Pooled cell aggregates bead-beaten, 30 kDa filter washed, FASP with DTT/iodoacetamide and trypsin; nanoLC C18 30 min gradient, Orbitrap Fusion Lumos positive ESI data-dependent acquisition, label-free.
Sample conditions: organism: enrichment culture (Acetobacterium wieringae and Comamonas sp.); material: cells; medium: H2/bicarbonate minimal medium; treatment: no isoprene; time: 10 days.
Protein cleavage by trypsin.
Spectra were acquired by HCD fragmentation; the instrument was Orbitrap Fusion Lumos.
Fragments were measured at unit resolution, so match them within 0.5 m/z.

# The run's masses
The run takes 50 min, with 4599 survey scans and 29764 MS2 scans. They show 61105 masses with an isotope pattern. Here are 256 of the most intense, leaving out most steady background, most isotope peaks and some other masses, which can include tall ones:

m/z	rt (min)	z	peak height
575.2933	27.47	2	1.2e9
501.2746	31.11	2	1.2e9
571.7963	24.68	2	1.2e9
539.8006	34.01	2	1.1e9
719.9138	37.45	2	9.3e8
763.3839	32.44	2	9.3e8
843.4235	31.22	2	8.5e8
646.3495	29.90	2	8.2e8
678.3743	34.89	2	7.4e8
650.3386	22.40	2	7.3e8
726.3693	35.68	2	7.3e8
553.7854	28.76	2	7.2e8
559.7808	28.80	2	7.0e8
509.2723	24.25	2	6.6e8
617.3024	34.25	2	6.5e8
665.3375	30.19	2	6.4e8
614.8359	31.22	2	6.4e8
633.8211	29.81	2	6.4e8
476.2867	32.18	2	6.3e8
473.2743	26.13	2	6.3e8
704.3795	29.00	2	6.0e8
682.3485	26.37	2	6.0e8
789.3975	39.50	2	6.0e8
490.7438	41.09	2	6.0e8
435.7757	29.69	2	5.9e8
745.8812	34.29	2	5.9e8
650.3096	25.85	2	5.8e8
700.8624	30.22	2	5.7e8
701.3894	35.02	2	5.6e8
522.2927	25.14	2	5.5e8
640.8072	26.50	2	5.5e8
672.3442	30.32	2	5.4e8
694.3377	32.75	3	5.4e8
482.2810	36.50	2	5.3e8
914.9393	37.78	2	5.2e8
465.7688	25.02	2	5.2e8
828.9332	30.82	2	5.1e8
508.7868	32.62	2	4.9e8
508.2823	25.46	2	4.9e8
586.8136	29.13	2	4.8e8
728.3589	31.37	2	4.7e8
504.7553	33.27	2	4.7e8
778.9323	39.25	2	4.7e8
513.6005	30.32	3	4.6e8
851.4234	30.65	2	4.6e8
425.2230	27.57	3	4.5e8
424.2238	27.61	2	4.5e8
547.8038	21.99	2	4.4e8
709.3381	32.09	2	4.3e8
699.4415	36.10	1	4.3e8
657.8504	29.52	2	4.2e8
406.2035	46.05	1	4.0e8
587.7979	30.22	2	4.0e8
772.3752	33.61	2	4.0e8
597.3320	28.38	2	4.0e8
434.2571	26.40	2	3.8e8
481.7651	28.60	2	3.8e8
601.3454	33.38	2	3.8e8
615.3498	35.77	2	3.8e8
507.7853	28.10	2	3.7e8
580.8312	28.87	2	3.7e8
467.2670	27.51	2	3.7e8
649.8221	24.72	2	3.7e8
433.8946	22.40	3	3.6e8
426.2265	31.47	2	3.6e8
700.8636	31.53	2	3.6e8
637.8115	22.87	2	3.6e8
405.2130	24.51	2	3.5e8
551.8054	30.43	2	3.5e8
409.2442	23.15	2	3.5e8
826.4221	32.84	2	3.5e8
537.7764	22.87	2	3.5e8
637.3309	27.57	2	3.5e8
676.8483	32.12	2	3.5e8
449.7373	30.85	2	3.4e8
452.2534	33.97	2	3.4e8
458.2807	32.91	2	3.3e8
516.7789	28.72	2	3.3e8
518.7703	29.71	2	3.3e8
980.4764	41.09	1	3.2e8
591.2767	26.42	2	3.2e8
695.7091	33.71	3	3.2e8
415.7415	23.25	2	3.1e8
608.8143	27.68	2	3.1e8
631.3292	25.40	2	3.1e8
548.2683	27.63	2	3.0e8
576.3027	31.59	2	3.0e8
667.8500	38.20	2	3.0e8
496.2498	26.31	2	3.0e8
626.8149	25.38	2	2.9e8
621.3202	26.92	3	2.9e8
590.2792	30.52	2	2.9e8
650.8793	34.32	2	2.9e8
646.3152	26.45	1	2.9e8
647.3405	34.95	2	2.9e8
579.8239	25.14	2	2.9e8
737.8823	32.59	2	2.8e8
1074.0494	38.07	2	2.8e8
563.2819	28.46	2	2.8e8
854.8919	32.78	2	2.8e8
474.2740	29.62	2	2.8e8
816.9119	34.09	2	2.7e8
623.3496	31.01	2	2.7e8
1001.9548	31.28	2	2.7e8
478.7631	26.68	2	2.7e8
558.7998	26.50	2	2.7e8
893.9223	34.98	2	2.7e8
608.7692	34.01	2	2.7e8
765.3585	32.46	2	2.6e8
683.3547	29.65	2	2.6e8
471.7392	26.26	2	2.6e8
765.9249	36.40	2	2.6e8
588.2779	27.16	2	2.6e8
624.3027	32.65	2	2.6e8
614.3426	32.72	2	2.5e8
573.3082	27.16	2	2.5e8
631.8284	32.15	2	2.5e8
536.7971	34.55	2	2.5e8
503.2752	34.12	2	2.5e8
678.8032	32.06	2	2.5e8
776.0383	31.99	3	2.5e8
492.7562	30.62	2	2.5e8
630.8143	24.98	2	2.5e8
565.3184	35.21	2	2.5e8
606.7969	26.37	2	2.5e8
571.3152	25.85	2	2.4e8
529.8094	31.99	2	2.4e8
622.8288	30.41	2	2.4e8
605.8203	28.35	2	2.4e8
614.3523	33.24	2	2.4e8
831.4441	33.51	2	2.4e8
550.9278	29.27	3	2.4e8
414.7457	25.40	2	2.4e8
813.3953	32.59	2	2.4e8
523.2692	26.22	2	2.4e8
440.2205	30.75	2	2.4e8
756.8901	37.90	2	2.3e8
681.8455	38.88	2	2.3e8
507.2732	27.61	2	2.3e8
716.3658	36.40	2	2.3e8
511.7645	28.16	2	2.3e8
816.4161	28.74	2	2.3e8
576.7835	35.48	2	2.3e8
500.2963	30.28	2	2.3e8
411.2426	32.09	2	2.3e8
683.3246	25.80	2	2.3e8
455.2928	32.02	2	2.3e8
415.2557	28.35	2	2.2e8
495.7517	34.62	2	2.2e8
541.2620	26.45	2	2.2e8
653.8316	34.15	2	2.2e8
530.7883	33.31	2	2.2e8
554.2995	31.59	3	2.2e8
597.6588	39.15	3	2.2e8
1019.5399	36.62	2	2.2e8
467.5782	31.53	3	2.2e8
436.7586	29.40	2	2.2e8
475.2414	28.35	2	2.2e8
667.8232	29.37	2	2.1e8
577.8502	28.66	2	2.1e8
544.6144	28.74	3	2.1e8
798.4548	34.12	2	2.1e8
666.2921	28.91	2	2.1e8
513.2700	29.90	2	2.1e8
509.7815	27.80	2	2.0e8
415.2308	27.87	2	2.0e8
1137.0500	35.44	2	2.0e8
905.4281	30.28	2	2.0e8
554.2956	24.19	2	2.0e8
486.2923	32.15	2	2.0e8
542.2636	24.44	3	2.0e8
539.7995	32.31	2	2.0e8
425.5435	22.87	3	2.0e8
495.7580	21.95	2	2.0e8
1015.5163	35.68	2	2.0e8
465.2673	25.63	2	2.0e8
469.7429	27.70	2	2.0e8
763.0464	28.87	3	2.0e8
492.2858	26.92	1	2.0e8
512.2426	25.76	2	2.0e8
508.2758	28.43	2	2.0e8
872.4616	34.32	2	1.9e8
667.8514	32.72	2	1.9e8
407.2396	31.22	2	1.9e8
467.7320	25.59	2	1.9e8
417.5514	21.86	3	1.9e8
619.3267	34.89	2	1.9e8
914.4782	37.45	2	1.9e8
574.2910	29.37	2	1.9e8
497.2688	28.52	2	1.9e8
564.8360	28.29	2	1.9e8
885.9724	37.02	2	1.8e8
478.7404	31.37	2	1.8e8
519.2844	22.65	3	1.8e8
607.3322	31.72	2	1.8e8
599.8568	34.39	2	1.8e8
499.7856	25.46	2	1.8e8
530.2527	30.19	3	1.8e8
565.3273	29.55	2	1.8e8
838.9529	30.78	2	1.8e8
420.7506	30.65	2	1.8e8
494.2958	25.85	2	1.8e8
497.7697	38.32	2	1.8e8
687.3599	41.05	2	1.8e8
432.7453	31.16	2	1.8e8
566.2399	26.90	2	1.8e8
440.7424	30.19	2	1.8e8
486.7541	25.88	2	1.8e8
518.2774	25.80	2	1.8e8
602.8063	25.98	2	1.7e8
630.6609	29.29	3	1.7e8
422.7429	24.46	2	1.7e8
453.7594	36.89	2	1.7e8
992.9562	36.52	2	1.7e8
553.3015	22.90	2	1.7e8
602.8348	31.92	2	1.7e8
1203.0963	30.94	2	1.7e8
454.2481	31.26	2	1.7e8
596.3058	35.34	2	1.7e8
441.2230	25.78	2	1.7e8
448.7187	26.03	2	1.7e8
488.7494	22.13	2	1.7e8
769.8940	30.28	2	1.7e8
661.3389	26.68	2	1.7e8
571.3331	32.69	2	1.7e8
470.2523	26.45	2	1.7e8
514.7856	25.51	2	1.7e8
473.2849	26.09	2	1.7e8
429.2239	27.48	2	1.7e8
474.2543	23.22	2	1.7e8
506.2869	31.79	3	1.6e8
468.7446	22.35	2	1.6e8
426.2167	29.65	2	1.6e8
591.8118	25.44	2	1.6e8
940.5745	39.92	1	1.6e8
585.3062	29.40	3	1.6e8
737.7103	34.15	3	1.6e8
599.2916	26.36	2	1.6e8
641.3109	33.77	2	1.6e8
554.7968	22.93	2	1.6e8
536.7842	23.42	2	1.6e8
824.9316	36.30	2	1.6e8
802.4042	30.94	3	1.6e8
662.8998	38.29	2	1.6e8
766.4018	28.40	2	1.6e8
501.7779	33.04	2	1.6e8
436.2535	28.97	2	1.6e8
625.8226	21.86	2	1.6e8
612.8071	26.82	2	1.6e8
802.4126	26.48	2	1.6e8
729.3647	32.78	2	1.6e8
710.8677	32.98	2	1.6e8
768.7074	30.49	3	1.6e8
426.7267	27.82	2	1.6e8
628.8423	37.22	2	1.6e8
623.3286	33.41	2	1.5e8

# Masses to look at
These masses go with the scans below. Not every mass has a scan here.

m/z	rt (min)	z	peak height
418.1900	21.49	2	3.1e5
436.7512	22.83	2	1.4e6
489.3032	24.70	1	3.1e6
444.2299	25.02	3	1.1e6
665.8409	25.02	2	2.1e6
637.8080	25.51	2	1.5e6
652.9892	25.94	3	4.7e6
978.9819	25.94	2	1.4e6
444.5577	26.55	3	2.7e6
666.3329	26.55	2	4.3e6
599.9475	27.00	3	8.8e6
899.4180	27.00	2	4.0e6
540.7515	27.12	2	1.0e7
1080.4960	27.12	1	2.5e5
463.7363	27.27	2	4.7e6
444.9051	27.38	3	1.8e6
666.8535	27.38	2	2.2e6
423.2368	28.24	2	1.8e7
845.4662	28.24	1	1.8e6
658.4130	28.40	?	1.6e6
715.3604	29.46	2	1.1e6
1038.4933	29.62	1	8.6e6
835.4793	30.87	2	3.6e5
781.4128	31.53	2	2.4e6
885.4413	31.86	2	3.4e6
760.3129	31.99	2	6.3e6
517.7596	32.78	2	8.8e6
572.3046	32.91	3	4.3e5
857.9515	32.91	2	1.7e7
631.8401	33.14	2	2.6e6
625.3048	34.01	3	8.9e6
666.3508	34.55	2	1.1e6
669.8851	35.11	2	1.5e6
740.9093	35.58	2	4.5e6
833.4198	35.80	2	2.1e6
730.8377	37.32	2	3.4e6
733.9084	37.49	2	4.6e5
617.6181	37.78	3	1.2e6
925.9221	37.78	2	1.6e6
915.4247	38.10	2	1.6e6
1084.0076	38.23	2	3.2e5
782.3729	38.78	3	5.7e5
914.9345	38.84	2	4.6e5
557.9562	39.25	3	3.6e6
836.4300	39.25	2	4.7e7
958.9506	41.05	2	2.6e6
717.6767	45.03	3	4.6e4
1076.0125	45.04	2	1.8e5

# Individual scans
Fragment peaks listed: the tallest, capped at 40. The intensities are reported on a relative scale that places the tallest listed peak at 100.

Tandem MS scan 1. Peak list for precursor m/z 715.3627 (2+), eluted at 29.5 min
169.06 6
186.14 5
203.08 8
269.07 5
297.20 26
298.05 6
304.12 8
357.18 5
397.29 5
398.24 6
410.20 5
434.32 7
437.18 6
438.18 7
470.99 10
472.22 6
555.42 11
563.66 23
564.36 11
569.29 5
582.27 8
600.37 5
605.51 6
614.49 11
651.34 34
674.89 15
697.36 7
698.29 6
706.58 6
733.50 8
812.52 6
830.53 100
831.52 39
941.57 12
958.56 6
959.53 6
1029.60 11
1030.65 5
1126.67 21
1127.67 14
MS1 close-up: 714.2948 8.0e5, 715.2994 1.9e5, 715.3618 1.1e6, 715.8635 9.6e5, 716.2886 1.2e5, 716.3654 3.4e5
Annotation: {"b(2)": 203.08, "b(3)": 304.12, "y(4)": 434.32, "y(9)-H2O 2+": 470.99, "b(5)": 472.22, "y(11) 2+": 563.66, "b(6)-H2O": 582.27, "b(6)": 600.37, "y(12)-H2O 2+": 605.51, "y(12) 2+": 614.49, "b(7)": 697.36, "precursor-H2O 2+": 706.58, "y(7)": 733.50, "y(8)-H2O": 812.52, "y(8)": 830.53, "y(8) isotope": 831.52, "y(9)-NH3": 941.57, "y(9)": 958.56, "y(10)": 1029.60, "y(10) isotope": 1030.65, "y(11)": 1126.67, "y(11) isotope": 1127.67}
Call: SDTPAQPGLESLSK
Posterior probability: 0.99

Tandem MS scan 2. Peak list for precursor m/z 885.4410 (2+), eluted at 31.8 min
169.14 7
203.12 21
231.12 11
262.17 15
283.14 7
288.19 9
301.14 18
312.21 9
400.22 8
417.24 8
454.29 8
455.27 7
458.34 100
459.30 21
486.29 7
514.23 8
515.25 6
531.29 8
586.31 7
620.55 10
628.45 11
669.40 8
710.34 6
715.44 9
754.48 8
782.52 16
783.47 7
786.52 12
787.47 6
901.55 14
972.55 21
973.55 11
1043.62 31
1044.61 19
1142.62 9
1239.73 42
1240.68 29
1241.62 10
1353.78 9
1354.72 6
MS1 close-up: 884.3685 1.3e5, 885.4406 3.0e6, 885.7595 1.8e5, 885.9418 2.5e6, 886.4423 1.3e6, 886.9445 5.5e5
Annotation: {"a(2)": 203.12, "b(2)": 231.12, "y(2)": 262.17, "b(3)": 288.19, "b(4)-NH3": 400.22, "b(4)": 417.24, "y(4)": 458.34, "y(4) isotope": 459.30, "b(5)-NH3": 514.23, "b(5)": 531.29, "y(13) 2+": 620.55, "y(6) or b(6)": 628.45, "b(7)-NH3": 710.34, "y(7)": 715.44, "y(8)": 786.52, "y(8) isotope": 787.47, "y(9)": 901.55, "y(10)": 972.55, "y(10) isotope": 973.55, "y(11)": 1043.62, "y(11) isotope": 1044.61, "b(12) or y(12)": 1142.62, "y(13)": 1239.73, "y(13) isotope": 1240.68, "y(14)": 1353.78, "y(14) isotope": 1354.72}
Call: MVGENPVAADASGIPVDK
Posterior probability: 0.99

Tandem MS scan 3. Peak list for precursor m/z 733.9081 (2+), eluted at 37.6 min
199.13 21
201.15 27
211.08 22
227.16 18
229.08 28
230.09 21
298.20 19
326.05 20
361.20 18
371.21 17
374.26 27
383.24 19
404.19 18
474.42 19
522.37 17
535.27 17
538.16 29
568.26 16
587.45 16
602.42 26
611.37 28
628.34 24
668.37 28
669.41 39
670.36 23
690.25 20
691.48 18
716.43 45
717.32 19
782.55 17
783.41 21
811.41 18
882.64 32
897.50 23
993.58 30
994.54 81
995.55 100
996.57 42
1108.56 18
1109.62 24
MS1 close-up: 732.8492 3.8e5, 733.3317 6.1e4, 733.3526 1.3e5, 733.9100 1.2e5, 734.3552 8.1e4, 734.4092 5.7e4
Annotation: {"b(4)": 371.21, "y(4)": 474.42, "y(5)": 587.45, "b(8)": 783.41, "y(8)": 882.64, "b(10)": 993.58, "b(11)": 1108.56}
Call: DPASLTPTPLDIVK
Posterior probability: 0.98

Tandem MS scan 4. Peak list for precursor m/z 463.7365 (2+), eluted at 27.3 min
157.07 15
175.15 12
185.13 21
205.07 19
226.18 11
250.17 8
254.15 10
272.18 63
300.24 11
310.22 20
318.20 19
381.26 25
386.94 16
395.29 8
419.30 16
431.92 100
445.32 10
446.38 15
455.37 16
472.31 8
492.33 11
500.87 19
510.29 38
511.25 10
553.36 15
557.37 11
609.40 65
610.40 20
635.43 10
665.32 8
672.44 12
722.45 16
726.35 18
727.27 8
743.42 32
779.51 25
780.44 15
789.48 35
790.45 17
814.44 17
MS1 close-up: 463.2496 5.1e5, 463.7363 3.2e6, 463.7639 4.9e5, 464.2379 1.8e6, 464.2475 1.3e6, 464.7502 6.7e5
Annotation: {"y(2)": 205.07, "b(3)-H2O or y(3)-H2O": 300.24, "y(3) or b(3)": 318.20, "b(4)": 446.38, "y(5)": 609.40, "y(5) isotope": 610.40, "b(6)": 722.45, "b(7)": 779.51, "b(7) isotope": 780.44}
Call: LM(+15.99)GKYIGE
Posterior probability: 0.70
Close rivals: other, probability 0.30

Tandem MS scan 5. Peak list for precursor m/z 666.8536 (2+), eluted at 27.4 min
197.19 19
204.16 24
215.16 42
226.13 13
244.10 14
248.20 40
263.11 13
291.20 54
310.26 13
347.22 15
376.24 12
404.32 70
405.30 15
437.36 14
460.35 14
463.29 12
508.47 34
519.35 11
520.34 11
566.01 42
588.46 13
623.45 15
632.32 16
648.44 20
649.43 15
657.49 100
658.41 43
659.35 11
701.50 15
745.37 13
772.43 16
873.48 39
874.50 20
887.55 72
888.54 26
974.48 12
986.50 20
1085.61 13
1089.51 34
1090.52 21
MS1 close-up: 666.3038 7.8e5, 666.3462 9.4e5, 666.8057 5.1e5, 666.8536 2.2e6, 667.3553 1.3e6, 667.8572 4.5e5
Annotation: {"y(2)": 248.20, "y(3)": 347.22, "b(8) 2+": 437.36, "y(4)": 460.35, "y(9) 2+": 508.47, "y(10) 2+": 566.01, "y(5)": 588.46, "y(11) 2+": 623.45, "b(6)": 632.32, "precursor-H2O 2+": 657.49, "y(6)": 701.50, "b(7)": 745.37, "b(8)": 873.48, "b(8) isotope": 874.50, "y(8)": 887.55, "y(8) isotope": 888.54, "b(9)": 986.50, "b(10)": 1085.61}
Call: SDDKGEIQLVTK
Posterior probability: 0.99

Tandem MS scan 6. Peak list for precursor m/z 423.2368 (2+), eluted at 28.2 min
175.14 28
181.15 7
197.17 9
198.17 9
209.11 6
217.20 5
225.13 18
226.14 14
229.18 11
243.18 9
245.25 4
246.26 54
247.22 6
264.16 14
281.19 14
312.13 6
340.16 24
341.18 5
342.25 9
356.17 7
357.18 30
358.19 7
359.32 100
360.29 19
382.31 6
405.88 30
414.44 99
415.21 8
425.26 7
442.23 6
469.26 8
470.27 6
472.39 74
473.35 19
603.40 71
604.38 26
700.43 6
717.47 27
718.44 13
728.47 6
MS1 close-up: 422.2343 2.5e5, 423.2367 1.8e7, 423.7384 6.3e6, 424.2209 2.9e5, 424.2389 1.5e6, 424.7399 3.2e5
Annotation: {"y(1)": 175.14, "b(2)-H2O": 225.13, "y(2)-NH3": 229.18, "b(2)": 243.18, "y(2)": 246.26, "y(3)-NH3": 342.25, "b(3)-H2O": 356.17, "b(3)-NH3": 357.18, "b(3)-NH3 isotope": 358.19, "y(3)": 359.32, "y(3) isotope": 360.29, "precursor-H2O 2+": 414.44, "b(4)-H2O": 469.26, "y(4)": 472.39, "y(4) isotope": 473.35, "y(5)": 603.40, "y(5) isotope": 604.38, "y(6)-NH3": 700.43, "y(6)": 717.47, "y(6) isotope": 718.44}
Call: QNMLIAR
Posterior probability: 0.99

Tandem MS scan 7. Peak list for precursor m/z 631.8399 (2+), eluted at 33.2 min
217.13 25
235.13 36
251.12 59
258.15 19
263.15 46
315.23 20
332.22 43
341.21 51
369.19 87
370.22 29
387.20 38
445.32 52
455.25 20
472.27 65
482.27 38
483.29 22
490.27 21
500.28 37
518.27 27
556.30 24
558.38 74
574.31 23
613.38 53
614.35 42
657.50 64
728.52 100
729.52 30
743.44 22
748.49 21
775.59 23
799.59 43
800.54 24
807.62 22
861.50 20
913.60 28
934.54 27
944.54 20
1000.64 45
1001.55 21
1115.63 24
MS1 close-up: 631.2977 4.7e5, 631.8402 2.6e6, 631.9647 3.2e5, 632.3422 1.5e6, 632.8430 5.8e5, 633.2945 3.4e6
Annotation: {"a(2)": 235.13, "b(2)": 263.15, "y(3)-NH3": 315.23, "y(3)": 332.22, "y(4)": 445.32, "b(5)-NH3": 518.27, "y(5)": 558.38, "y(6)": 657.50, "y(7)": 728.52, "y(7) isotope": 729.52, "y(8)": 799.59, "y(8) isotope": 800.54, "y(9)": 913.60, "y(10)": 1000.64, "y(10) isotope": 1001.55, "y(11)": 1115.63}
Call: FDSNAAVLLNAK
Posterior probability: 0.99

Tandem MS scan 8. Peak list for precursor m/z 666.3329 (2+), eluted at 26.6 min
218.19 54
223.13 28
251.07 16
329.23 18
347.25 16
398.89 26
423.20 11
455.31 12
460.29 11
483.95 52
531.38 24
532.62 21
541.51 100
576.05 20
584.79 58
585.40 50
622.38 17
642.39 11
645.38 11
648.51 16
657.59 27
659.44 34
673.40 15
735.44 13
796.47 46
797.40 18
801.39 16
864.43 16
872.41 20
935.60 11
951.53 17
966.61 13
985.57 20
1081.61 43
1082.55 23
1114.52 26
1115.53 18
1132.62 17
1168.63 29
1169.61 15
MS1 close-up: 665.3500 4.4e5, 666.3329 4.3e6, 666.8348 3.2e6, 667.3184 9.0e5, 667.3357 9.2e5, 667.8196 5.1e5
Annotation: {"y(2)": 218.19, "a(2)": 223.13, "b(2)": 251.07, "y(3)-H2O": 329.23, "y(3)": 347.25, "y(7) 2+": 398.89, "b(4)": 423.20, "y(8) 2+": 455.31, "y(4)": 460.29, "y(9) 2+": 483.95, "y(5)": 531.38, "y(10) 2+": 541.51, "y(11) 2+": 584.79, "y(6)-NH3": 642.39, "a(6)": 645.38, "precursor-H2O 2+": 657.59, "y(6)": 659.44, "b(6)": 673.40, "y(7)": 796.47, "y(7) isotope": 797.40, "b(7)": 801.39, "b(8)": 872.41, "y(9)": 966.61, "b(9)": 985.57, "y(10)": 1081.61, "y(10) isotope": 1082.55, "b(10)": 1114.52, "b(10) isotope": 1115.53, "y(11)": 1168.63, "y(11) isotope": 1169.61}
Call: YSN(+0.98)GLHQAIEAK
Posterior probability: 0.99

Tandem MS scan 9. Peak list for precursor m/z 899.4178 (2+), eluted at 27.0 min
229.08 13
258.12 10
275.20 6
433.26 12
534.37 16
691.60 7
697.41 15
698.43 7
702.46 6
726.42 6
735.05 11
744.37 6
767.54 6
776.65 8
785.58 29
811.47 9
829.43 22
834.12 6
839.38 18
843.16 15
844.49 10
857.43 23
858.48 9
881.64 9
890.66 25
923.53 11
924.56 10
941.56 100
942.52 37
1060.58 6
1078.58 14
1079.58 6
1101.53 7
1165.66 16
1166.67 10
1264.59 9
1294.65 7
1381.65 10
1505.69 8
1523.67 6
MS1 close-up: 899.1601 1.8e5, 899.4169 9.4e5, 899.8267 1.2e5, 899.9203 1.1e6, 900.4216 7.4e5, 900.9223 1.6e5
Annotation: {"b(2)": 229.08, "y(2)-NH3": 258.12, "y(2)": 275.20, "y(4)": 433.26, "y(5)": 534.37, "y(12) 2+": 691.60, "y(6)": 697.41, "y(6) isotope": 698.43, "b(7)-H2O": 702.46, "y(13) 2+": 735.05, "y(14)-H2O 2+": 776.65, "y(14) 2+": 785.58, "a(8)": 829.43, "y(15)-H2O 2+": 834.12, "b(8)-H2O": 839.38, "y(15) 2+": 843.16, "y(7)": 844.49, "b(8)": 857.43, "b(8) isotope": 858.48, "precursor-H2O 2+": 890.66, "y(8)-H2O": 923.53, "y(8)": 941.56, "y(8) isotope": 942.52, "y(9)-H2O": 1060.58, "y(9)": 1078.58, "y(9) isotope": 1079.58, "b(10)": 1101.53, "y(10)": 1165.66, "y(10) isotope": 1166.67, "b(11)": 1264.59, "y(11)": 1294.65, "y(12)": 1381.65, "b(14)-H2O": 1505.69, "b(14)": 1523.67}
Call: LDTSSESHPFYTGTQK
Posterior probability: 0.99

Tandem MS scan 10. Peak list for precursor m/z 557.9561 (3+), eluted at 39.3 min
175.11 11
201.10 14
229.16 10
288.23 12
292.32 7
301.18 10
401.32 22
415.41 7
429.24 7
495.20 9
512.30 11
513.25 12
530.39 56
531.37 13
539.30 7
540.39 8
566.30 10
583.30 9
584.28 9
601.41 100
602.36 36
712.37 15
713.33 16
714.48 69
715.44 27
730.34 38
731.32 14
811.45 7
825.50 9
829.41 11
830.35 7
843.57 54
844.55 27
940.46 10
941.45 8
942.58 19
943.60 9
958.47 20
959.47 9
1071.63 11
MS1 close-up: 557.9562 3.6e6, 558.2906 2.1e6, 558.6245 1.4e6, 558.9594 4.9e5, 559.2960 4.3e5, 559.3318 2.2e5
Annotation: {"y(1)": 175.11, "y(3) 2+": 201.10, "y(2)": 288.23, "y(5)-H2O 2+": 292.32, "y(5) 2+": 301.18, "y(3)": 401.32, "b(7) 2+": 415.41, "y(4)-H2O": 512.30, "y(4)-NH3": 513.25, "y(4)": 530.39, "y(4) isotope": 531.37, "y(5)-H2O": 583.30, "y(5)": 601.41, "y(6)": 714.48, "a(6)": 730.34, "b(7)-H2O": 811.45, "y(7)-H2O": 825.50, "b(7)": 829.41, "b(7) isotope": 830.35, "y(7)": 843.57, "y(7) isotope": 844.55, "b(8)-H2O": 940.46, "b(8)": 958.47, "b(8) isotope": 959.47, "b(9)": 1071.63}
Call: LEDDERAELAEILR
Posterior probability: 0.98

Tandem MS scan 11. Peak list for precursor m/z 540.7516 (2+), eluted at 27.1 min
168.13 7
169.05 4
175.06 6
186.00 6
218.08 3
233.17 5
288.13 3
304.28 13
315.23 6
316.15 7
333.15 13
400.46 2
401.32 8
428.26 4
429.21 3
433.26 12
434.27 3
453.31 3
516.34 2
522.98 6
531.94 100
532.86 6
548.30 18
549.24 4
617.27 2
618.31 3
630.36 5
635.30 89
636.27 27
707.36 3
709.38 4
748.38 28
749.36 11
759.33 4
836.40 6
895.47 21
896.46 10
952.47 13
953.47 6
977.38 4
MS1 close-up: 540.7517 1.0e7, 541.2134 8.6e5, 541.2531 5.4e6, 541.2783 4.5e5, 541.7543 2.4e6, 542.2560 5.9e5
Annotation: {"b(2)-H2O": 168.13, "y(1)": 175.06, "b(2)": 186.00, "y(2)": 304.28, "b(3)-H2O": 315.23, "b(3)-NH3": 316.15, "b(3)": 333.15, "b(4)-H2O": 428.26, "y(3)": 433.26, "y(3) isotope": 434.27, "b(5)-NH3": 516.34, "precursor-H2O 2+": 531.94, "y(4)": 548.30, "y(4) isotope": 549.24, "y(5)-H2O": 617.27, "y(5)-NH3": 618.31, "b(6)-H2O": 630.36, "y(5)": 635.30, "y(5) isotope": 636.27, "y(6)": 748.38, "y(6) isotope": 749.36, "b(7)-H2O": 759.33, "y(7)": 895.47, "y(7) isotope": 896.46, "y(8)": 952.47, "y(8) isotope": 953.47}
Call: QGFISDEER
Posterior probability: 0.99

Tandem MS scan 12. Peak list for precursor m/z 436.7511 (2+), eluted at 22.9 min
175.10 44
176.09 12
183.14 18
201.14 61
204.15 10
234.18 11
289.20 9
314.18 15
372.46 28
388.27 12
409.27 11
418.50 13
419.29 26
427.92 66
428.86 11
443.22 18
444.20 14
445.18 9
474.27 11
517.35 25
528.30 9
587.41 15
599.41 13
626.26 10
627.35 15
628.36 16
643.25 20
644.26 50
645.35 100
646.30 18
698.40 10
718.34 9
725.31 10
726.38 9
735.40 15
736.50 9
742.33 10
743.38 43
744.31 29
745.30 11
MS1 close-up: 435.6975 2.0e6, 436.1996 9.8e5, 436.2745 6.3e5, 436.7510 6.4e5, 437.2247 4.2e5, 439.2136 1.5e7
Annotation: none
Call: unassigned

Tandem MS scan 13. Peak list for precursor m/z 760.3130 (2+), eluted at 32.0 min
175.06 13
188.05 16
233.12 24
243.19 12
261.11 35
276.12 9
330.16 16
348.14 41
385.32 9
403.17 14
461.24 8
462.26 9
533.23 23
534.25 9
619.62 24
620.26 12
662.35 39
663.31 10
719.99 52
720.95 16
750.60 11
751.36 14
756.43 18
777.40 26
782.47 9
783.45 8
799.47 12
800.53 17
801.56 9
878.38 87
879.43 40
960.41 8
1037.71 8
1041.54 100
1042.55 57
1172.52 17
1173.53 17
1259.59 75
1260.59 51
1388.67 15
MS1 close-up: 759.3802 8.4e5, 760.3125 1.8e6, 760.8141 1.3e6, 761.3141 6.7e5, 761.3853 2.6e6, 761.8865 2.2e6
Annotation: {"y(1)": 175.06, "a(2)": 233.12, "b(2)-H2O": 243.19, "b(2)": 261.11, "y(2)": 276.12, "b(3)-H2O": 330.16, "b(3)": 348.14, "b(4)-H2O": 461.24, "y(3)": 462.26, "y(4)": 533.23, "y(4) isotope": 534.25, "y(5)": 662.35, "y(5) isotope": 663.31, "precursor-H2O 2+": 751.36, "y(6)": 777.40, "y(7)": 878.38, "y(7) isotope": 879.43, "y(8)": 1041.54, "y(8) isotope": 1042.55, "y(9)": 1172.52, "y(10)": 1259.59, "y(10) isotope": 1260.59, "y(11)": 1388.67}
Call: MESMYTDEAWTR
Posterior probability: 0.99

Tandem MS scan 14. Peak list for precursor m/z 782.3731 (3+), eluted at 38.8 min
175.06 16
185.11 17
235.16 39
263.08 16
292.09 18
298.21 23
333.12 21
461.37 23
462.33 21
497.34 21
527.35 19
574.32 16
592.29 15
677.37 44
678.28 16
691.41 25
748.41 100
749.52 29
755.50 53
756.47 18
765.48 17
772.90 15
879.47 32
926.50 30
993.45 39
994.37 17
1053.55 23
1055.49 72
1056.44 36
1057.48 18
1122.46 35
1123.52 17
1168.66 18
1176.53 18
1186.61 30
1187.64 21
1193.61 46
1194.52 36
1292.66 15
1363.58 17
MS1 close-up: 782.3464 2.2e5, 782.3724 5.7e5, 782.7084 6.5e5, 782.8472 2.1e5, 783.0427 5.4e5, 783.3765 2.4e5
Annotation: {"y(1)": 175.06, "a(2)": 235.16, "b(2)": 263.08, "y(3)": 333.12, "y(4)": 461.37, "y(9) 2+": 497.34, "b(9) 2+": 527.35, "b(5)-H2O": 574.32, "b(5)": 592.29, "y(6)": 677.37, "y(6) isotope": 678.28, "b(6)": 691.41, "y(7)": 748.41, "y(7) isotope": 749.52, "y(8)": 879.47, "y(9)": 993.45, "y(9) isotope": 994.37, "b(9)": 1053.55, "y(10)": 1122.46, "y(10) isotope": 1123.52, "y(11)-NH3": 1176.53, "y(11)": 1193.61, "y(11) isotope": 1194.52, "y(12)": 1292.66, "y(13)": 1363.58}
Call: YVESLVYQAVAENMASEQSAR
Posterior probability: 0.99

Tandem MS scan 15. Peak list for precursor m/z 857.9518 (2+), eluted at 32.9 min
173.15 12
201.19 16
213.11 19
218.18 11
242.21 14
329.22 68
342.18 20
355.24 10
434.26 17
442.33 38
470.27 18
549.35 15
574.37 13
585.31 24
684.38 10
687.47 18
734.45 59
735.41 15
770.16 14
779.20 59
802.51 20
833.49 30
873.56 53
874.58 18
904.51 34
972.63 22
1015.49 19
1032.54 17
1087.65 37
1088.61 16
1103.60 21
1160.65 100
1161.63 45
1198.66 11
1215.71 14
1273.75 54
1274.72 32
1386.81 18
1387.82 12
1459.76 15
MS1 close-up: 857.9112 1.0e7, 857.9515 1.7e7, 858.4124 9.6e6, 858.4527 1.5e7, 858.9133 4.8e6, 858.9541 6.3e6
Annotation: {"a(2)": 173.15, "b(2)": 201.19, "b(3)": 329.22, "y(4)": 434.26, "b(4)": 442.33, "y(5)": 549.35, "y(7)": 734.45, "y(7) isotope": 735.41, "y(8)": 833.49, "y(9)": 904.51, "y(10)-NH3": 1015.49, "y(10)": 1032.54, "y(11)": 1103.60, "y(12)": 1160.65, "y(12) isotope": 1161.63, "y(13)": 1273.75, "y(13) isotope": 1274.72, "y(14)": 1386.81, "y(14) isotope": 1387.82}
Call: SLQILGAQAVGQDGTEK
Posterior probability: 0.99

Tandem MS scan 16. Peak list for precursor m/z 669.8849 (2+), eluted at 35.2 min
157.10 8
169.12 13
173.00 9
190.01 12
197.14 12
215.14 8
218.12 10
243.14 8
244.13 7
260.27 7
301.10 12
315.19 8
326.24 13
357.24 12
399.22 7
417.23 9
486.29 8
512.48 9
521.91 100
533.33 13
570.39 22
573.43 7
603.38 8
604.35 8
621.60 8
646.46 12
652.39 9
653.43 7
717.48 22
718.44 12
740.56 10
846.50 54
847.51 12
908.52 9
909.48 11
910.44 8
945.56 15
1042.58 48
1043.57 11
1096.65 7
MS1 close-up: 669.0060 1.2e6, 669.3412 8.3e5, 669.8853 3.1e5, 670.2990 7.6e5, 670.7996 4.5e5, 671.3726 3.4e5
Annotation: {"a(2)": 215.14, "b(3)": 357.24, "b(4)": 486.29, "y(5)": 570.39, "y(7)": 740.56, "y(10)": 1096.65}
Call: IENELGIPIVNK
Posterior probability: 0.90

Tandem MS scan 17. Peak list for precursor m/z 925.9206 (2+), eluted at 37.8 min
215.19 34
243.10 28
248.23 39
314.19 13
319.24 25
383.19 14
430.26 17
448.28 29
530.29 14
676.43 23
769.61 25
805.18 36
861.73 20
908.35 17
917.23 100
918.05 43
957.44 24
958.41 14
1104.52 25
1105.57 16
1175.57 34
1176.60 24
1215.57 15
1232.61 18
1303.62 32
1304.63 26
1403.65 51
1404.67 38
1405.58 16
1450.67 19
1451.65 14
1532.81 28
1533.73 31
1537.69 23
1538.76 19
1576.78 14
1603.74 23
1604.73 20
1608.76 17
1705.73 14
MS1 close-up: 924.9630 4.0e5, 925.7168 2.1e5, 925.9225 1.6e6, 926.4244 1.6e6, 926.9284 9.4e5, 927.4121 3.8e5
Annotation: {"a(2)": 215.19, "b(2)": 243.10, "y(2)": 248.23, "b(3)": 314.19, "y(3)": 319.24, "b(4)-H2O": 383.19, "y(4)-H2O": 430.26, "y(4)": 448.28, "b(5)-H2O": 530.29, "y(6)": 676.43, "y(14) 2+": 769.61, "y(15) 2+": 805.18, "y(16) 2+": 861.73, "precursor-H2O 2+": 917.23, "y(9)": 957.44, "y(9) isotope": 958.41, "y(10)": 1104.52, "y(10) isotope": 1105.57, "b(11)": 1175.57, "b(11) isotope": 1176.60, "y(11)-NH3": 1215.57, "y(11)": 1232.61, "y(12)": 1303.62, "y(12) isotope": 1304.63, "b(13)": 1403.65, "b(13) isotope": 1404.67, "y(13)": 1450.67, "y(13) isotope": 1451.65, "b(14)": 1532.81, "b(14) isotope": 1533.73, "y(14)": 1537.69, "y(14) isotope": 1538.76, "b(15)": 1603.74, "b(15) isotope": 1604.73, "y(15)": 1608.76}
Call: ELASFAQFGSDLDEATK with a sodium ion in place of a proton (+21.982 Da); the site is not settled
Posterior probability: 0.90

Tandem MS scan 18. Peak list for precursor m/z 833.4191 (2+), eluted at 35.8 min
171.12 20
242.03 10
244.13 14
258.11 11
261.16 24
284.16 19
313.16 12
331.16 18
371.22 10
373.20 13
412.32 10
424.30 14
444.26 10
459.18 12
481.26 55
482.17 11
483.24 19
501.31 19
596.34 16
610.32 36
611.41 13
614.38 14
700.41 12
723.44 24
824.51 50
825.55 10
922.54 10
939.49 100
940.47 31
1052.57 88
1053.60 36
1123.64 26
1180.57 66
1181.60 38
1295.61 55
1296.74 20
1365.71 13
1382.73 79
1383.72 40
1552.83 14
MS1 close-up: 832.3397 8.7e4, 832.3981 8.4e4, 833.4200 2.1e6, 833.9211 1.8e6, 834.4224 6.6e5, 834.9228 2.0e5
Annotation: {"b(2)": 171.12, "y(2)-NH3": 244.13, "y(2)": 261.16, "b(3)": 284.16, "b(4)": 371.22, "y(3)": 424.30, "y(4)": 481.26, "y(4) isotope": 482.17, "b(7)-H2O": 596.34, "y(5)": 610.32, "y(5) isotope": 611.41, "b(7)": 614.38, "y(6)": 723.44, "y(8)-NH3": 922.54, "y(8)": 939.49, "y(8) isotope": 940.47, "y(9)": 1052.57, "y(9) isotope": 1053.60, "y(10)": 1123.64, "y(11)": 1180.57, "y(11) isotope": 1181.60, "y(12)": 1295.61, "y(12) isotope": 1296.74, "y(13)-NH3": 1365.71, "y(13)": 1382.73, "y(13) isotope": 1383.72, "y(15)": 1552.83}
Call: LGLSDGAIDTLEGYNK
Posterior probability: 0.99

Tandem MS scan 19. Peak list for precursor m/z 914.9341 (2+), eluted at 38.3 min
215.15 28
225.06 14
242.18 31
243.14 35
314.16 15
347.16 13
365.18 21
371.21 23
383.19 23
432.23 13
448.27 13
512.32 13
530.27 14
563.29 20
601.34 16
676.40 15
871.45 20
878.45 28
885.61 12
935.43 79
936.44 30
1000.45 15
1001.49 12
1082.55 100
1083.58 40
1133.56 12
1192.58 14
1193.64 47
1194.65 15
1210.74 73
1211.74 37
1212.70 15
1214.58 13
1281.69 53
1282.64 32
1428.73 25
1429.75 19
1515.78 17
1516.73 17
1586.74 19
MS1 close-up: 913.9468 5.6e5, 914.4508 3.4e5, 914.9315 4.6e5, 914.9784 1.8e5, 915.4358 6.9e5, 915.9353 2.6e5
Compared with scan 17, this peptide measures about 21.97 Da lighter. Shared peaks include that scan's b(2), b(3), y(4) and y(6). Shifted by that mass: scan 17's y(9) to 935.43, y(10) to 1082.55, y(11) to 1210.74, y(12) to 1281.69, y(13) to 1428.73.
Annotation: {"a(2)": 215.15, "b(2)-H2O": 225.06, "b(2)": 243.14, "b(3)": 314.16, "b(4)-H2O": 383.19, "y(4)": 448.27, "b(5)-H2O": 530.27, "y(5)": 563.29, "b(6)-H2O": 601.34, "y(6)": 676.40, "y(8)": 878.45, "y(9)": 935.43, "y(9) isotope": 936.44, "y(10)": 1082.55, "y(10) isotope": 1083.58, "y(11)-H2O": 1192.58, "y(11)": 1210.74, "y(11) isotope": 1211.74, "y(12)": 1281.69, "y(12) isotope": 1282.64, "y(13)": 1428.73, "y(13) isotope": 1429.75, "y(14)": 1515.78, "y(14) isotope": 1516.73, "y(15)": 1586.74}
Call: ELASFAQFGSDLDEATK
Posterior probability: 0.99

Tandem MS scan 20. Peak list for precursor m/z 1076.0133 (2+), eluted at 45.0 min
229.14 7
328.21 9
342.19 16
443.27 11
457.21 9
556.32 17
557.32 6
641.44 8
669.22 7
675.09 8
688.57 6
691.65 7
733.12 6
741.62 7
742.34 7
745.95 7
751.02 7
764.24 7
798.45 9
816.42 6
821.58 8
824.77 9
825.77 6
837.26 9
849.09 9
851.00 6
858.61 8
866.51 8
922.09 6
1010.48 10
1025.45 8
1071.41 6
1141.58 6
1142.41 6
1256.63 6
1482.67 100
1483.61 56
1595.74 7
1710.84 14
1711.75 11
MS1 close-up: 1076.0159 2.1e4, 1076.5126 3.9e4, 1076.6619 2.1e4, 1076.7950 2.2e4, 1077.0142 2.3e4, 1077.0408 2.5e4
Annotation: {"b(2)": 229.14, "b(3)": 342.19, "b(5)": 556.32, "b(5) isotope": 557.32, "a(6)": 641.44, "y(13) 2+": 798.45, "y(8) or b(9)": 1010.48, "y(10)": 1256.63, "y(12)": 1482.67, "y(12) isotope": 1483.61, "y(13)": 1595.74, "y(14)": 1710.84, "y(14) isotope": 1711.75}
Call: IDIVDIPEDMTELAEEYR
Posterior probability: 0.90

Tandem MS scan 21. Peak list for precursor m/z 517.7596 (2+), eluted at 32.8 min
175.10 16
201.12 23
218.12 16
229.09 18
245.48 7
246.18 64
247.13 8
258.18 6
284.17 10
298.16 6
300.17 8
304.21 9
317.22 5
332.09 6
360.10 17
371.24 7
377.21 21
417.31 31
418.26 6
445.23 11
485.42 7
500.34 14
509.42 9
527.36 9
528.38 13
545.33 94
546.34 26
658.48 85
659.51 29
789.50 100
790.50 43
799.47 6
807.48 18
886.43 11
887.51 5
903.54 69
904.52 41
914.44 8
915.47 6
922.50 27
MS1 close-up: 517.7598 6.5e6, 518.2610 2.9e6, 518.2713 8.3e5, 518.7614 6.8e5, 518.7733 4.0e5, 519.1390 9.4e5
Annotation: {"y(1)": 175.10, "a(2)": 218.12, "b(2)-NH3": 229.09, "b(2)": 246.18, "y(2)": 304.21, "b(3)-NH3": 360.10, "b(3)": 377.21, "y(3)": 417.31, "y(3) isotope": 418.26, "y(4)-H2O": 527.36, "y(4)-NH3": 528.38, "y(4)": 545.33, "y(4) isotope": 546.34, "y(5)": 658.48, "y(5) isotope": 659.51, "y(6)": 789.50, "y(6) isotope": 790.50, "y(7)-NH3": 886.43, "y(7)-NH3 isotope": 887.51, "y(7)": 903.54, "y(7) isotope": 904.52}
Call: MNMLQLER
Posterior probability: 0.99

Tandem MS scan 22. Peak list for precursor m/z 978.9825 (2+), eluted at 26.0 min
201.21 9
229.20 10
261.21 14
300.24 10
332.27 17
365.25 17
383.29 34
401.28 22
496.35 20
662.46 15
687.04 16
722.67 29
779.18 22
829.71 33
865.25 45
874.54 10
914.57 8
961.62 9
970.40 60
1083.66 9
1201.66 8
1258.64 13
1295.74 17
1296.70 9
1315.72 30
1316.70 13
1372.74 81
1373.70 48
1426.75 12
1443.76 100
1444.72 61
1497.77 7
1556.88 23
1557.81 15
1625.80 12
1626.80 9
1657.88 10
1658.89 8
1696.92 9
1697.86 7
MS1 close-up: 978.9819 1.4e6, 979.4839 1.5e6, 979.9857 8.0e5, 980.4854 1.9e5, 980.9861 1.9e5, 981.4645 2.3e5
Annotation: {"a(2)": 201.21, "b(2)": 229.20, "y(3)": 261.21, "b(3)": 300.24, "y(4)": 332.27, "b(4)-H2O": 383.29, "b(4)": 401.28, "b(5)-H2O": 496.35, "y(7)": 662.46, "y(16) 2+": 687.04, "y(17) 2+": 722.67, "y(18) 2+": 779.18, "y(19) 2+": 829.71, "y(20) 2+": 865.25, "y(9)": 874.54, "y(21) 2+": 914.57, "precursor-H2O 2+": 970.40, "b(13)": 1083.66, "y(13)": 1201.66, "y(14)": 1258.64, "b(15)": 1295.74, "b(15) isotope": 1296.70, "y(15)": 1315.72, "y(15) isotope": 1316.70, "y(16)": 1372.74, "y(16) isotope": 1373.70, "b(16)": 1426.75, "y(17)": 1443.76, "y(17) isotope": 1444.72, "b(17)": 1497.77, "y(18)": 1556.88, "y(18) isotope": 1557.81, "b(18)": 1625.80, "b(18) isotope": 1626.80, "y(19)": 1657.88, "y(19) isotope": 1658.89, "b(19)": 1696.92, "b(19) isotope": 1697.86}
Call: EVATIAGGGGGGRPDMAQAGGK
Posterior probability: 0.99

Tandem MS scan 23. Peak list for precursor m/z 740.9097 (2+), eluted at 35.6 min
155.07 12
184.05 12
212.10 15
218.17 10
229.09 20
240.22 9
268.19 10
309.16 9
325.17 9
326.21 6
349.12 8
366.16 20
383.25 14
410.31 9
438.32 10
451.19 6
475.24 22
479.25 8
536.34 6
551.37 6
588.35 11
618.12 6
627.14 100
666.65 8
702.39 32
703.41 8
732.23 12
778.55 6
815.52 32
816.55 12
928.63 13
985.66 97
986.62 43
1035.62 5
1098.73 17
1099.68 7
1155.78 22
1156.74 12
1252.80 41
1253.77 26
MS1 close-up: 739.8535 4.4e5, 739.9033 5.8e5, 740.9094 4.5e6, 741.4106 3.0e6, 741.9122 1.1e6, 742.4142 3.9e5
Annotation: {"b(2)-NH3": 212.10, "y(2)": 218.17, "b(2)": 229.09, "b(3)-NH3": 309.16, "b(3)": 326.21, "b(4)-NH3": 366.16, "b(4)": 383.25, "y(5)": 475.24, "b(5)-NH3": 479.25, "b(6)-NH3": 536.34, "y(6)": 588.35, "y(13)-H2O 2+": 618.12, "y(13) 2+": 627.14, "y(7)": 702.39, "y(7) isotope": 703.41, "precursor-H2O 2+": 732.23, "y(8)": 815.52, "y(8) isotope": 816.55, "y(9)": 928.63, "y(10)": 985.66, "y(10) isotope": 986.62, "a(11)": 1035.62, "y(11)": 1098.73, "y(11) isotope": 1099.68, "y(12)": 1155.78, "y(12) isotope": 1156.74, "y(13)": 1252.80, "y(13) isotope": 1253.77}
Call: NNPGIGLINIGAEAK
Posterior probability: 0.99

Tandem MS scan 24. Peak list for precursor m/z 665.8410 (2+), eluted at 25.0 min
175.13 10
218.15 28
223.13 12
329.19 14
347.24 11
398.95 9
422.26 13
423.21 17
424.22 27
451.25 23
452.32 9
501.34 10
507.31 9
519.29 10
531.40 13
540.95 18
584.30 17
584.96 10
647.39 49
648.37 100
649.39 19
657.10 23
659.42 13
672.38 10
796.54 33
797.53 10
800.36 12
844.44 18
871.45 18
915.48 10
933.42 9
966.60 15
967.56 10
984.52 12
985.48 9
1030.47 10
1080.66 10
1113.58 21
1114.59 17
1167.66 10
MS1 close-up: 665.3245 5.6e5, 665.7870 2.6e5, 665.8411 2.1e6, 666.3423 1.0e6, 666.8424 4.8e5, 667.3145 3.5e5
Against scan 8, this peptide measures about 0.98 Da lighter. Shared peaks include that scan's y(2), y(3), y(5), y(6), y(7), y(7) 2+ and y(9).
Annotation: {"y(2)": 218.15, "a(2)": 223.13, "y(3)-H2O": 329.19, "y(3)": 347.24, "y(7) 2+": 398.95, "b(4)": 422.26, "a(5)": 507.31, "y(5)": 531.40, "y(10) 2+": 540.95, "precursor-H2O 2+": 657.10, "y(6)": 659.42, "b(6)": 672.38, "y(7)": 796.54, "y(7) isotope": 797.53, "b(7)": 800.36, "b(8)": 871.45, "y(9)": 966.60, "y(9) isotope": 967.56, "b(9)": 984.52, "b(9) isotope": 985.48, "y(10)": 1080.66, "b(10)": 1113.58, "b(10) isotope": 1114.59, "y(11)": 1167.66}
Call: YSNGLHQAIEAK
Posterior probability: 0.99

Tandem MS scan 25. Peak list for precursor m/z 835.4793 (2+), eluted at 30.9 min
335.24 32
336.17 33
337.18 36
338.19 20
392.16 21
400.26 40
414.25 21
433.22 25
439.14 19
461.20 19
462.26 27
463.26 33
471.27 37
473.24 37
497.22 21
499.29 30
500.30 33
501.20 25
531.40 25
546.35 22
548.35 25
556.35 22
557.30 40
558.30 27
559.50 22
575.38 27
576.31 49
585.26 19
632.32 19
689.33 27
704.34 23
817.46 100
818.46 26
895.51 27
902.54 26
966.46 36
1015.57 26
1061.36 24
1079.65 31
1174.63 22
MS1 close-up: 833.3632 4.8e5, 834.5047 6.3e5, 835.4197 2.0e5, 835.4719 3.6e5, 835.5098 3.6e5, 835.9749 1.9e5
Annotation: none
Call: no peptide assigned

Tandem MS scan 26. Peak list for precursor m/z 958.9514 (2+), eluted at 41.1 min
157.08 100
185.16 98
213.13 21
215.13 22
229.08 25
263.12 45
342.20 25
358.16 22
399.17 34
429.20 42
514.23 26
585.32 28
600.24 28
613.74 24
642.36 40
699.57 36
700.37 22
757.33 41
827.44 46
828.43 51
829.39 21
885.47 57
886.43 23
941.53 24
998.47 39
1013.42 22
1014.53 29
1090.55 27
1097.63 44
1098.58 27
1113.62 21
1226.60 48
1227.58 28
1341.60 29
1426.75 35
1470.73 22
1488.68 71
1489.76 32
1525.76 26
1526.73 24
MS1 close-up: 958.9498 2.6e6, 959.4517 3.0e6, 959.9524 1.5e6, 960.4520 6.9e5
Annotation: {"a(2)": 157.08, "b(2)": 185.16, "y(2)": 263.12, "b(4)": 429.20, "b(8)": 827.44, "b(9)": 1013.42, "y(9)": 1090.55, "b(13)": 1426.75, "y(13)-H2O": 1470.73, "y(13)": 1488.68, "y(13) isotope": 1489.76, "b(14)": 1525.76, "b(14) isotope": 1526.73}
Call: ALEDPDGEWGDKIVELM
Posterior probability: 0.90

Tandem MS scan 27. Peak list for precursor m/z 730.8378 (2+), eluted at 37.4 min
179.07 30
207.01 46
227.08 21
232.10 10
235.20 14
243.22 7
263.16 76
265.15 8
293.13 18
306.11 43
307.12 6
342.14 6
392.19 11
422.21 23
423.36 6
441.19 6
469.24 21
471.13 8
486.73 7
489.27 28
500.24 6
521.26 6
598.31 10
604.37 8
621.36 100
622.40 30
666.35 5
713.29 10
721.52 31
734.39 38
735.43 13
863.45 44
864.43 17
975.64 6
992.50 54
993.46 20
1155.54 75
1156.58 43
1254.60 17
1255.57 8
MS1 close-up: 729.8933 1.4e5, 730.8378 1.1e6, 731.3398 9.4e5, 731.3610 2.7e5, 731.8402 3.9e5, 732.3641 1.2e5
Annotation: {"a(1)": 179.07, "b(1)": 207.01, "y(2)": 232.10, "b(2)": 306.11, "a(3)": 441.19, "b(3)": 469.24, "b(4)": 598.31, "y(5)-NH3": 604.37, "y(5)": 621.36, "y(5) isotope": 622.40, "precursor-H2O 2+": 721.52, "y(6)": 734.39, "y(6) isotope": 735.43, "y(7)": 863.45, "y(7) isotope": 864.43, "y(8)": 992.50, "y(8) isotope": 993.46, "y(9)": 1155.54, "y(9) isotope": 1156.58, "y(10)": 1254.60, "y(10) isotope": 1255.57}
Call: (+43.01)-YVYEELPYEGR
Posterior probability: 0.90

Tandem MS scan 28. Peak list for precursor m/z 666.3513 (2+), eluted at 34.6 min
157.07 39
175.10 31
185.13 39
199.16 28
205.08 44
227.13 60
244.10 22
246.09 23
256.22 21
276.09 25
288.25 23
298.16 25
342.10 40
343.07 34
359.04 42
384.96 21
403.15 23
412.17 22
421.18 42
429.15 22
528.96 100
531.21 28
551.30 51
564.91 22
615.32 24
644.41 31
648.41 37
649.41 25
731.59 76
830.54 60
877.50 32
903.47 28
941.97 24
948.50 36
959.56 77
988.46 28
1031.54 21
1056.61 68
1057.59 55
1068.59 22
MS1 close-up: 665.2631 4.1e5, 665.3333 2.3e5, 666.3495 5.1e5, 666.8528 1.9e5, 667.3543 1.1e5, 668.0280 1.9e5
Annotation: {"y(1)-H2O": 157.07, "y(1)": 175.10, "b(2)": 205.08, "b(3)": 276.09, "y(2)": 288.25, "y(9) 2+": 528.96, "y(4)": 531.21, "y(5)": 644.41, "y(6)": 731.59, "y(7)": 830.54, "y(8)": 959.56, "y(9)": 1056.61, "y(9) isotope": 1057.59}
Call: FGAPEVSIDQLR
Posterior probability: 0.99

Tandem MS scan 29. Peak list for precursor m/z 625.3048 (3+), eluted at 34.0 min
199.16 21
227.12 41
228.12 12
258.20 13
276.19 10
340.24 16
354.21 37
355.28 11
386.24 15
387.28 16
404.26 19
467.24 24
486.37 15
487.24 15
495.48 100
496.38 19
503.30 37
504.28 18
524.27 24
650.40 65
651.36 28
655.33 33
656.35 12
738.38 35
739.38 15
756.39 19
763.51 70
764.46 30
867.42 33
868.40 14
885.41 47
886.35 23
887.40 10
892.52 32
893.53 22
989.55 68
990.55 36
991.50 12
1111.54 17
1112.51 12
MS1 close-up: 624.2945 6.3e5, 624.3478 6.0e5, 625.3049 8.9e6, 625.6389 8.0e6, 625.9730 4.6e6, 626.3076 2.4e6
Annotation: {"b(2)-H2O": 199.16, "y(2)-H2O": 258.20, "y(2)": 276.19, "b(3)": 354.21, "b(3) isotope": 355.28, "y(3)-H2O": 386.24, "y(3)-NH3": 387.28, "y(3)": 404.26, "b(4)": 467.24, "y(8)-H2O 2+ or y(4)-NH3": 486.37, "y(8) 2+": 495.48, "y(4)": 503.30, "b(5)": 524.27, "y(5)": 650.40, "y(5) isotope": 651.36, "b(6)": 655.33, "b(6) isotope": 656.35, "b(7)-H2O": 738.38, "b(7)-H2O isotope": 739.38, "b(7)": 756.39, "y(6)": 763.51, "y(6) isotope": 764.46, "b(8)-H2O": 867.42, "b(8)-H2O isotope": 868.40, "b(8)": 885.41, "b(8) isotope": 886.35, "y(7)": 892.52, "y(7) isotope": 893.53, "y(8)": 989.55, "y(8) isotope": 990.55, "b(10)": 1111.54, "b(10) isotope": 1112.51}
Call: TDHLGMTEPELFVQEK
Posterior probability: 0.99

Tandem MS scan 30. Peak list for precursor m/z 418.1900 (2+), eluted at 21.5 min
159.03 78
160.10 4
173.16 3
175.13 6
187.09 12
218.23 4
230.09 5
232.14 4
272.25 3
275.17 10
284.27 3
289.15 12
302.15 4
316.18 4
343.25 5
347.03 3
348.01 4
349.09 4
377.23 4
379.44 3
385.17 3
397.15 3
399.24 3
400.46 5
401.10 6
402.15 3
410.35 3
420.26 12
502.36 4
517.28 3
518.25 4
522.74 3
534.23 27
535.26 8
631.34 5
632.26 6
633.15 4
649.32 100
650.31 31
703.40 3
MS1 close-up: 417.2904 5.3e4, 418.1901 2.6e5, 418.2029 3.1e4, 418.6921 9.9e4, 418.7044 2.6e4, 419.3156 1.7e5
Annotation: {"a(2)": 159.03, "y(1)": 175.13, "b(2)": 187.09, "y(2)": 232.14, "y(3)": 289.15, "b(3)": 302.15, "b(4)-NH3": 399.24, "y(4)": 420.26, "y(5)-NH3": 517.28, "y(5)": 534.23, "y(5) isotope": 535.26, "y(6)-H2O": 631.34, "y(6)-NH3": 632.26, "y(6)": 649.32, "y(6) isotope": 650.31}
Call: SVDNMGGR
Posterior probability: 0.99

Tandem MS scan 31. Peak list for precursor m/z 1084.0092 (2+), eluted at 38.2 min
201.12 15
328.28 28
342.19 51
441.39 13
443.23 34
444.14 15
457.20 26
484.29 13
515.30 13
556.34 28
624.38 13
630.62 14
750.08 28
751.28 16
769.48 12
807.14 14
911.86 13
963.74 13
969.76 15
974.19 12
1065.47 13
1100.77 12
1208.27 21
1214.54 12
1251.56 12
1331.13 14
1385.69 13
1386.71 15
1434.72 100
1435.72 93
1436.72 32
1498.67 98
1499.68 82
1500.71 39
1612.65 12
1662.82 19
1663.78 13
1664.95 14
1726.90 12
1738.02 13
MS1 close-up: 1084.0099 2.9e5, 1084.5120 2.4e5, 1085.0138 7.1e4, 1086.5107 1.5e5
Against scan 20, this peptide measures about 15.99 Da heavier. Recurring here: scan 20's b(3) and b(5). Shifted by that mass: that scan's y(12) to 1498.67, y(14) to 1726.90.
Annotation: {"a(2)": 201.12, "b(3)": 342.19, "b(4)": 441.39, "b(5)": 556.34, "y(12) 2+": 750.08, "y(12)": 1498.67, "y(12) isotope": 1499.68, "y(14)": 1726.90}
Call: IDIVDIPEDM(+15.99)TELAEEYR
Posterior probability: 0.90

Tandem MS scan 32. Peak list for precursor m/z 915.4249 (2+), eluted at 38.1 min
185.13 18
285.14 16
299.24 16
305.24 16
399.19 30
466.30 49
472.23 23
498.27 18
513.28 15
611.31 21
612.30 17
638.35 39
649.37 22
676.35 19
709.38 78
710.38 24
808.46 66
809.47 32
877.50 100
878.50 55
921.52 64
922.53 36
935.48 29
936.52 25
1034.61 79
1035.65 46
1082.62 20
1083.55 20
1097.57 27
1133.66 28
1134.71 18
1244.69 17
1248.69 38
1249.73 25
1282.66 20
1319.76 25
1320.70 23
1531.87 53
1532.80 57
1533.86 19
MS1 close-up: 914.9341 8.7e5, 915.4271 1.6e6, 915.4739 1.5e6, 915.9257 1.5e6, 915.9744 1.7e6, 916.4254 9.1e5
Relative to scan 19, the neutral mass is about 0.98 Da heavier. The peaks in common include scan 19's y(6), y(9) and y(10).
Annotation: {"y(6)": 676.35, "b(8)-H2O": 877.50, "y(9)": 935.48, "y(10)": 1082.62, "y(12)": 1282.66}
Call: ELASFAQ(+0.98)FGSDLDEATK
Posterior probability: 0.65
Close rivals: other, probability 0.35

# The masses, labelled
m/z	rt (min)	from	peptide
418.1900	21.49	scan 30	SVDNMGGR
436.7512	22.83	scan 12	unlabelled
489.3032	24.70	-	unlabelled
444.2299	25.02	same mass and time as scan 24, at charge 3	YSNGLHQAIEAK
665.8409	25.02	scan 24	YSNGLHQAIEAK
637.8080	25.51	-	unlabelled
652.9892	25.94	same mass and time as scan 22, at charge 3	EVATIAGGGGGGRPDMAQAGGK
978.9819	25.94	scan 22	EVATIAGGGGGGRPDMAQAGGK
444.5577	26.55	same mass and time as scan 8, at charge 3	YSN(+0.98)GLHQAIEAK
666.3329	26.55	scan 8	YSN(+0.98)GLHQAIEAK
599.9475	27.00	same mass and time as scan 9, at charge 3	LDTSSESHPFYTGTQK
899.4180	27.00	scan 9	LDTSSESHPFYTGTQK
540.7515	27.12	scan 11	QGFISDEER
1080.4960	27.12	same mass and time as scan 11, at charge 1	QGFISDEER
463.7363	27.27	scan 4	LM(+15.99)GKYIGE (uncertain)
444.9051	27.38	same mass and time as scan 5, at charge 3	SDDKGEIQLVTK
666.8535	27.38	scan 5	SDDKGEIQLVTK
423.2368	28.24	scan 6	QNMLIAR
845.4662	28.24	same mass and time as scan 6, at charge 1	QNMLIAR
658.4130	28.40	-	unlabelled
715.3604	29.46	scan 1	SDTPAQPGLESLSK
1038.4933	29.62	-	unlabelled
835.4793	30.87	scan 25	unlabelled
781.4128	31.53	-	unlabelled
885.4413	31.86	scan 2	MVGENPVAADASGIPVDK
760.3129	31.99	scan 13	MESMYTDEAWTR
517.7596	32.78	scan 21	MNMLQLER
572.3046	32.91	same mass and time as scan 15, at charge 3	SLQILGAQAVGQDGTEK
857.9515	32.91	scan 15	SLQILGAQAVGQDGTEK
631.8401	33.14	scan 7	FDSNAAVLLNAK
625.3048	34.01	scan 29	TDHLGMTEPELFVQEK
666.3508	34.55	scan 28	FGAPEVSIDQLR
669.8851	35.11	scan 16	IENELGIPIVNK
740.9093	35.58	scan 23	NNPGIGLINIGAEAK
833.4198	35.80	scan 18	LGLSDGAIDTLEGYNK
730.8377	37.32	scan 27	(+43.01)-YVYEELPYEGR
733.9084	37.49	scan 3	DPASLTPTPLDIVK
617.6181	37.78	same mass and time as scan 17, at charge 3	ELASFAQFGSDLDEATK plus a sodium ion in place of a proton (+21.982 Da), site not determined
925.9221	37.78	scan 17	ELASFAQFGSDLDEATK, carrying a sodium ion in place of a proton (+21.982 Da) at an undetermined site
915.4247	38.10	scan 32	ELASFAQ(+0.98)FGSDLDEATK (uncertain)
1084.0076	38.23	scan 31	IDIVDIPEDM(+15.99)TELAEEYR
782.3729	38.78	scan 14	YVESLVYQAVAENMASEQSAR
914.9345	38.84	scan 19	ELASFAQFGSDLDEATK
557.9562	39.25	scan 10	LEDDERAELAEILR
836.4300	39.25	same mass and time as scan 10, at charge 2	LEDDERAELAEILR
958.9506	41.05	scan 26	ALEDPDGEWGDKIVELM
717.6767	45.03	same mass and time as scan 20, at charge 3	IDIVDIPEDMTELAEEYR
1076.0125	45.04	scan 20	IDIVDIPEDMTELAEEYR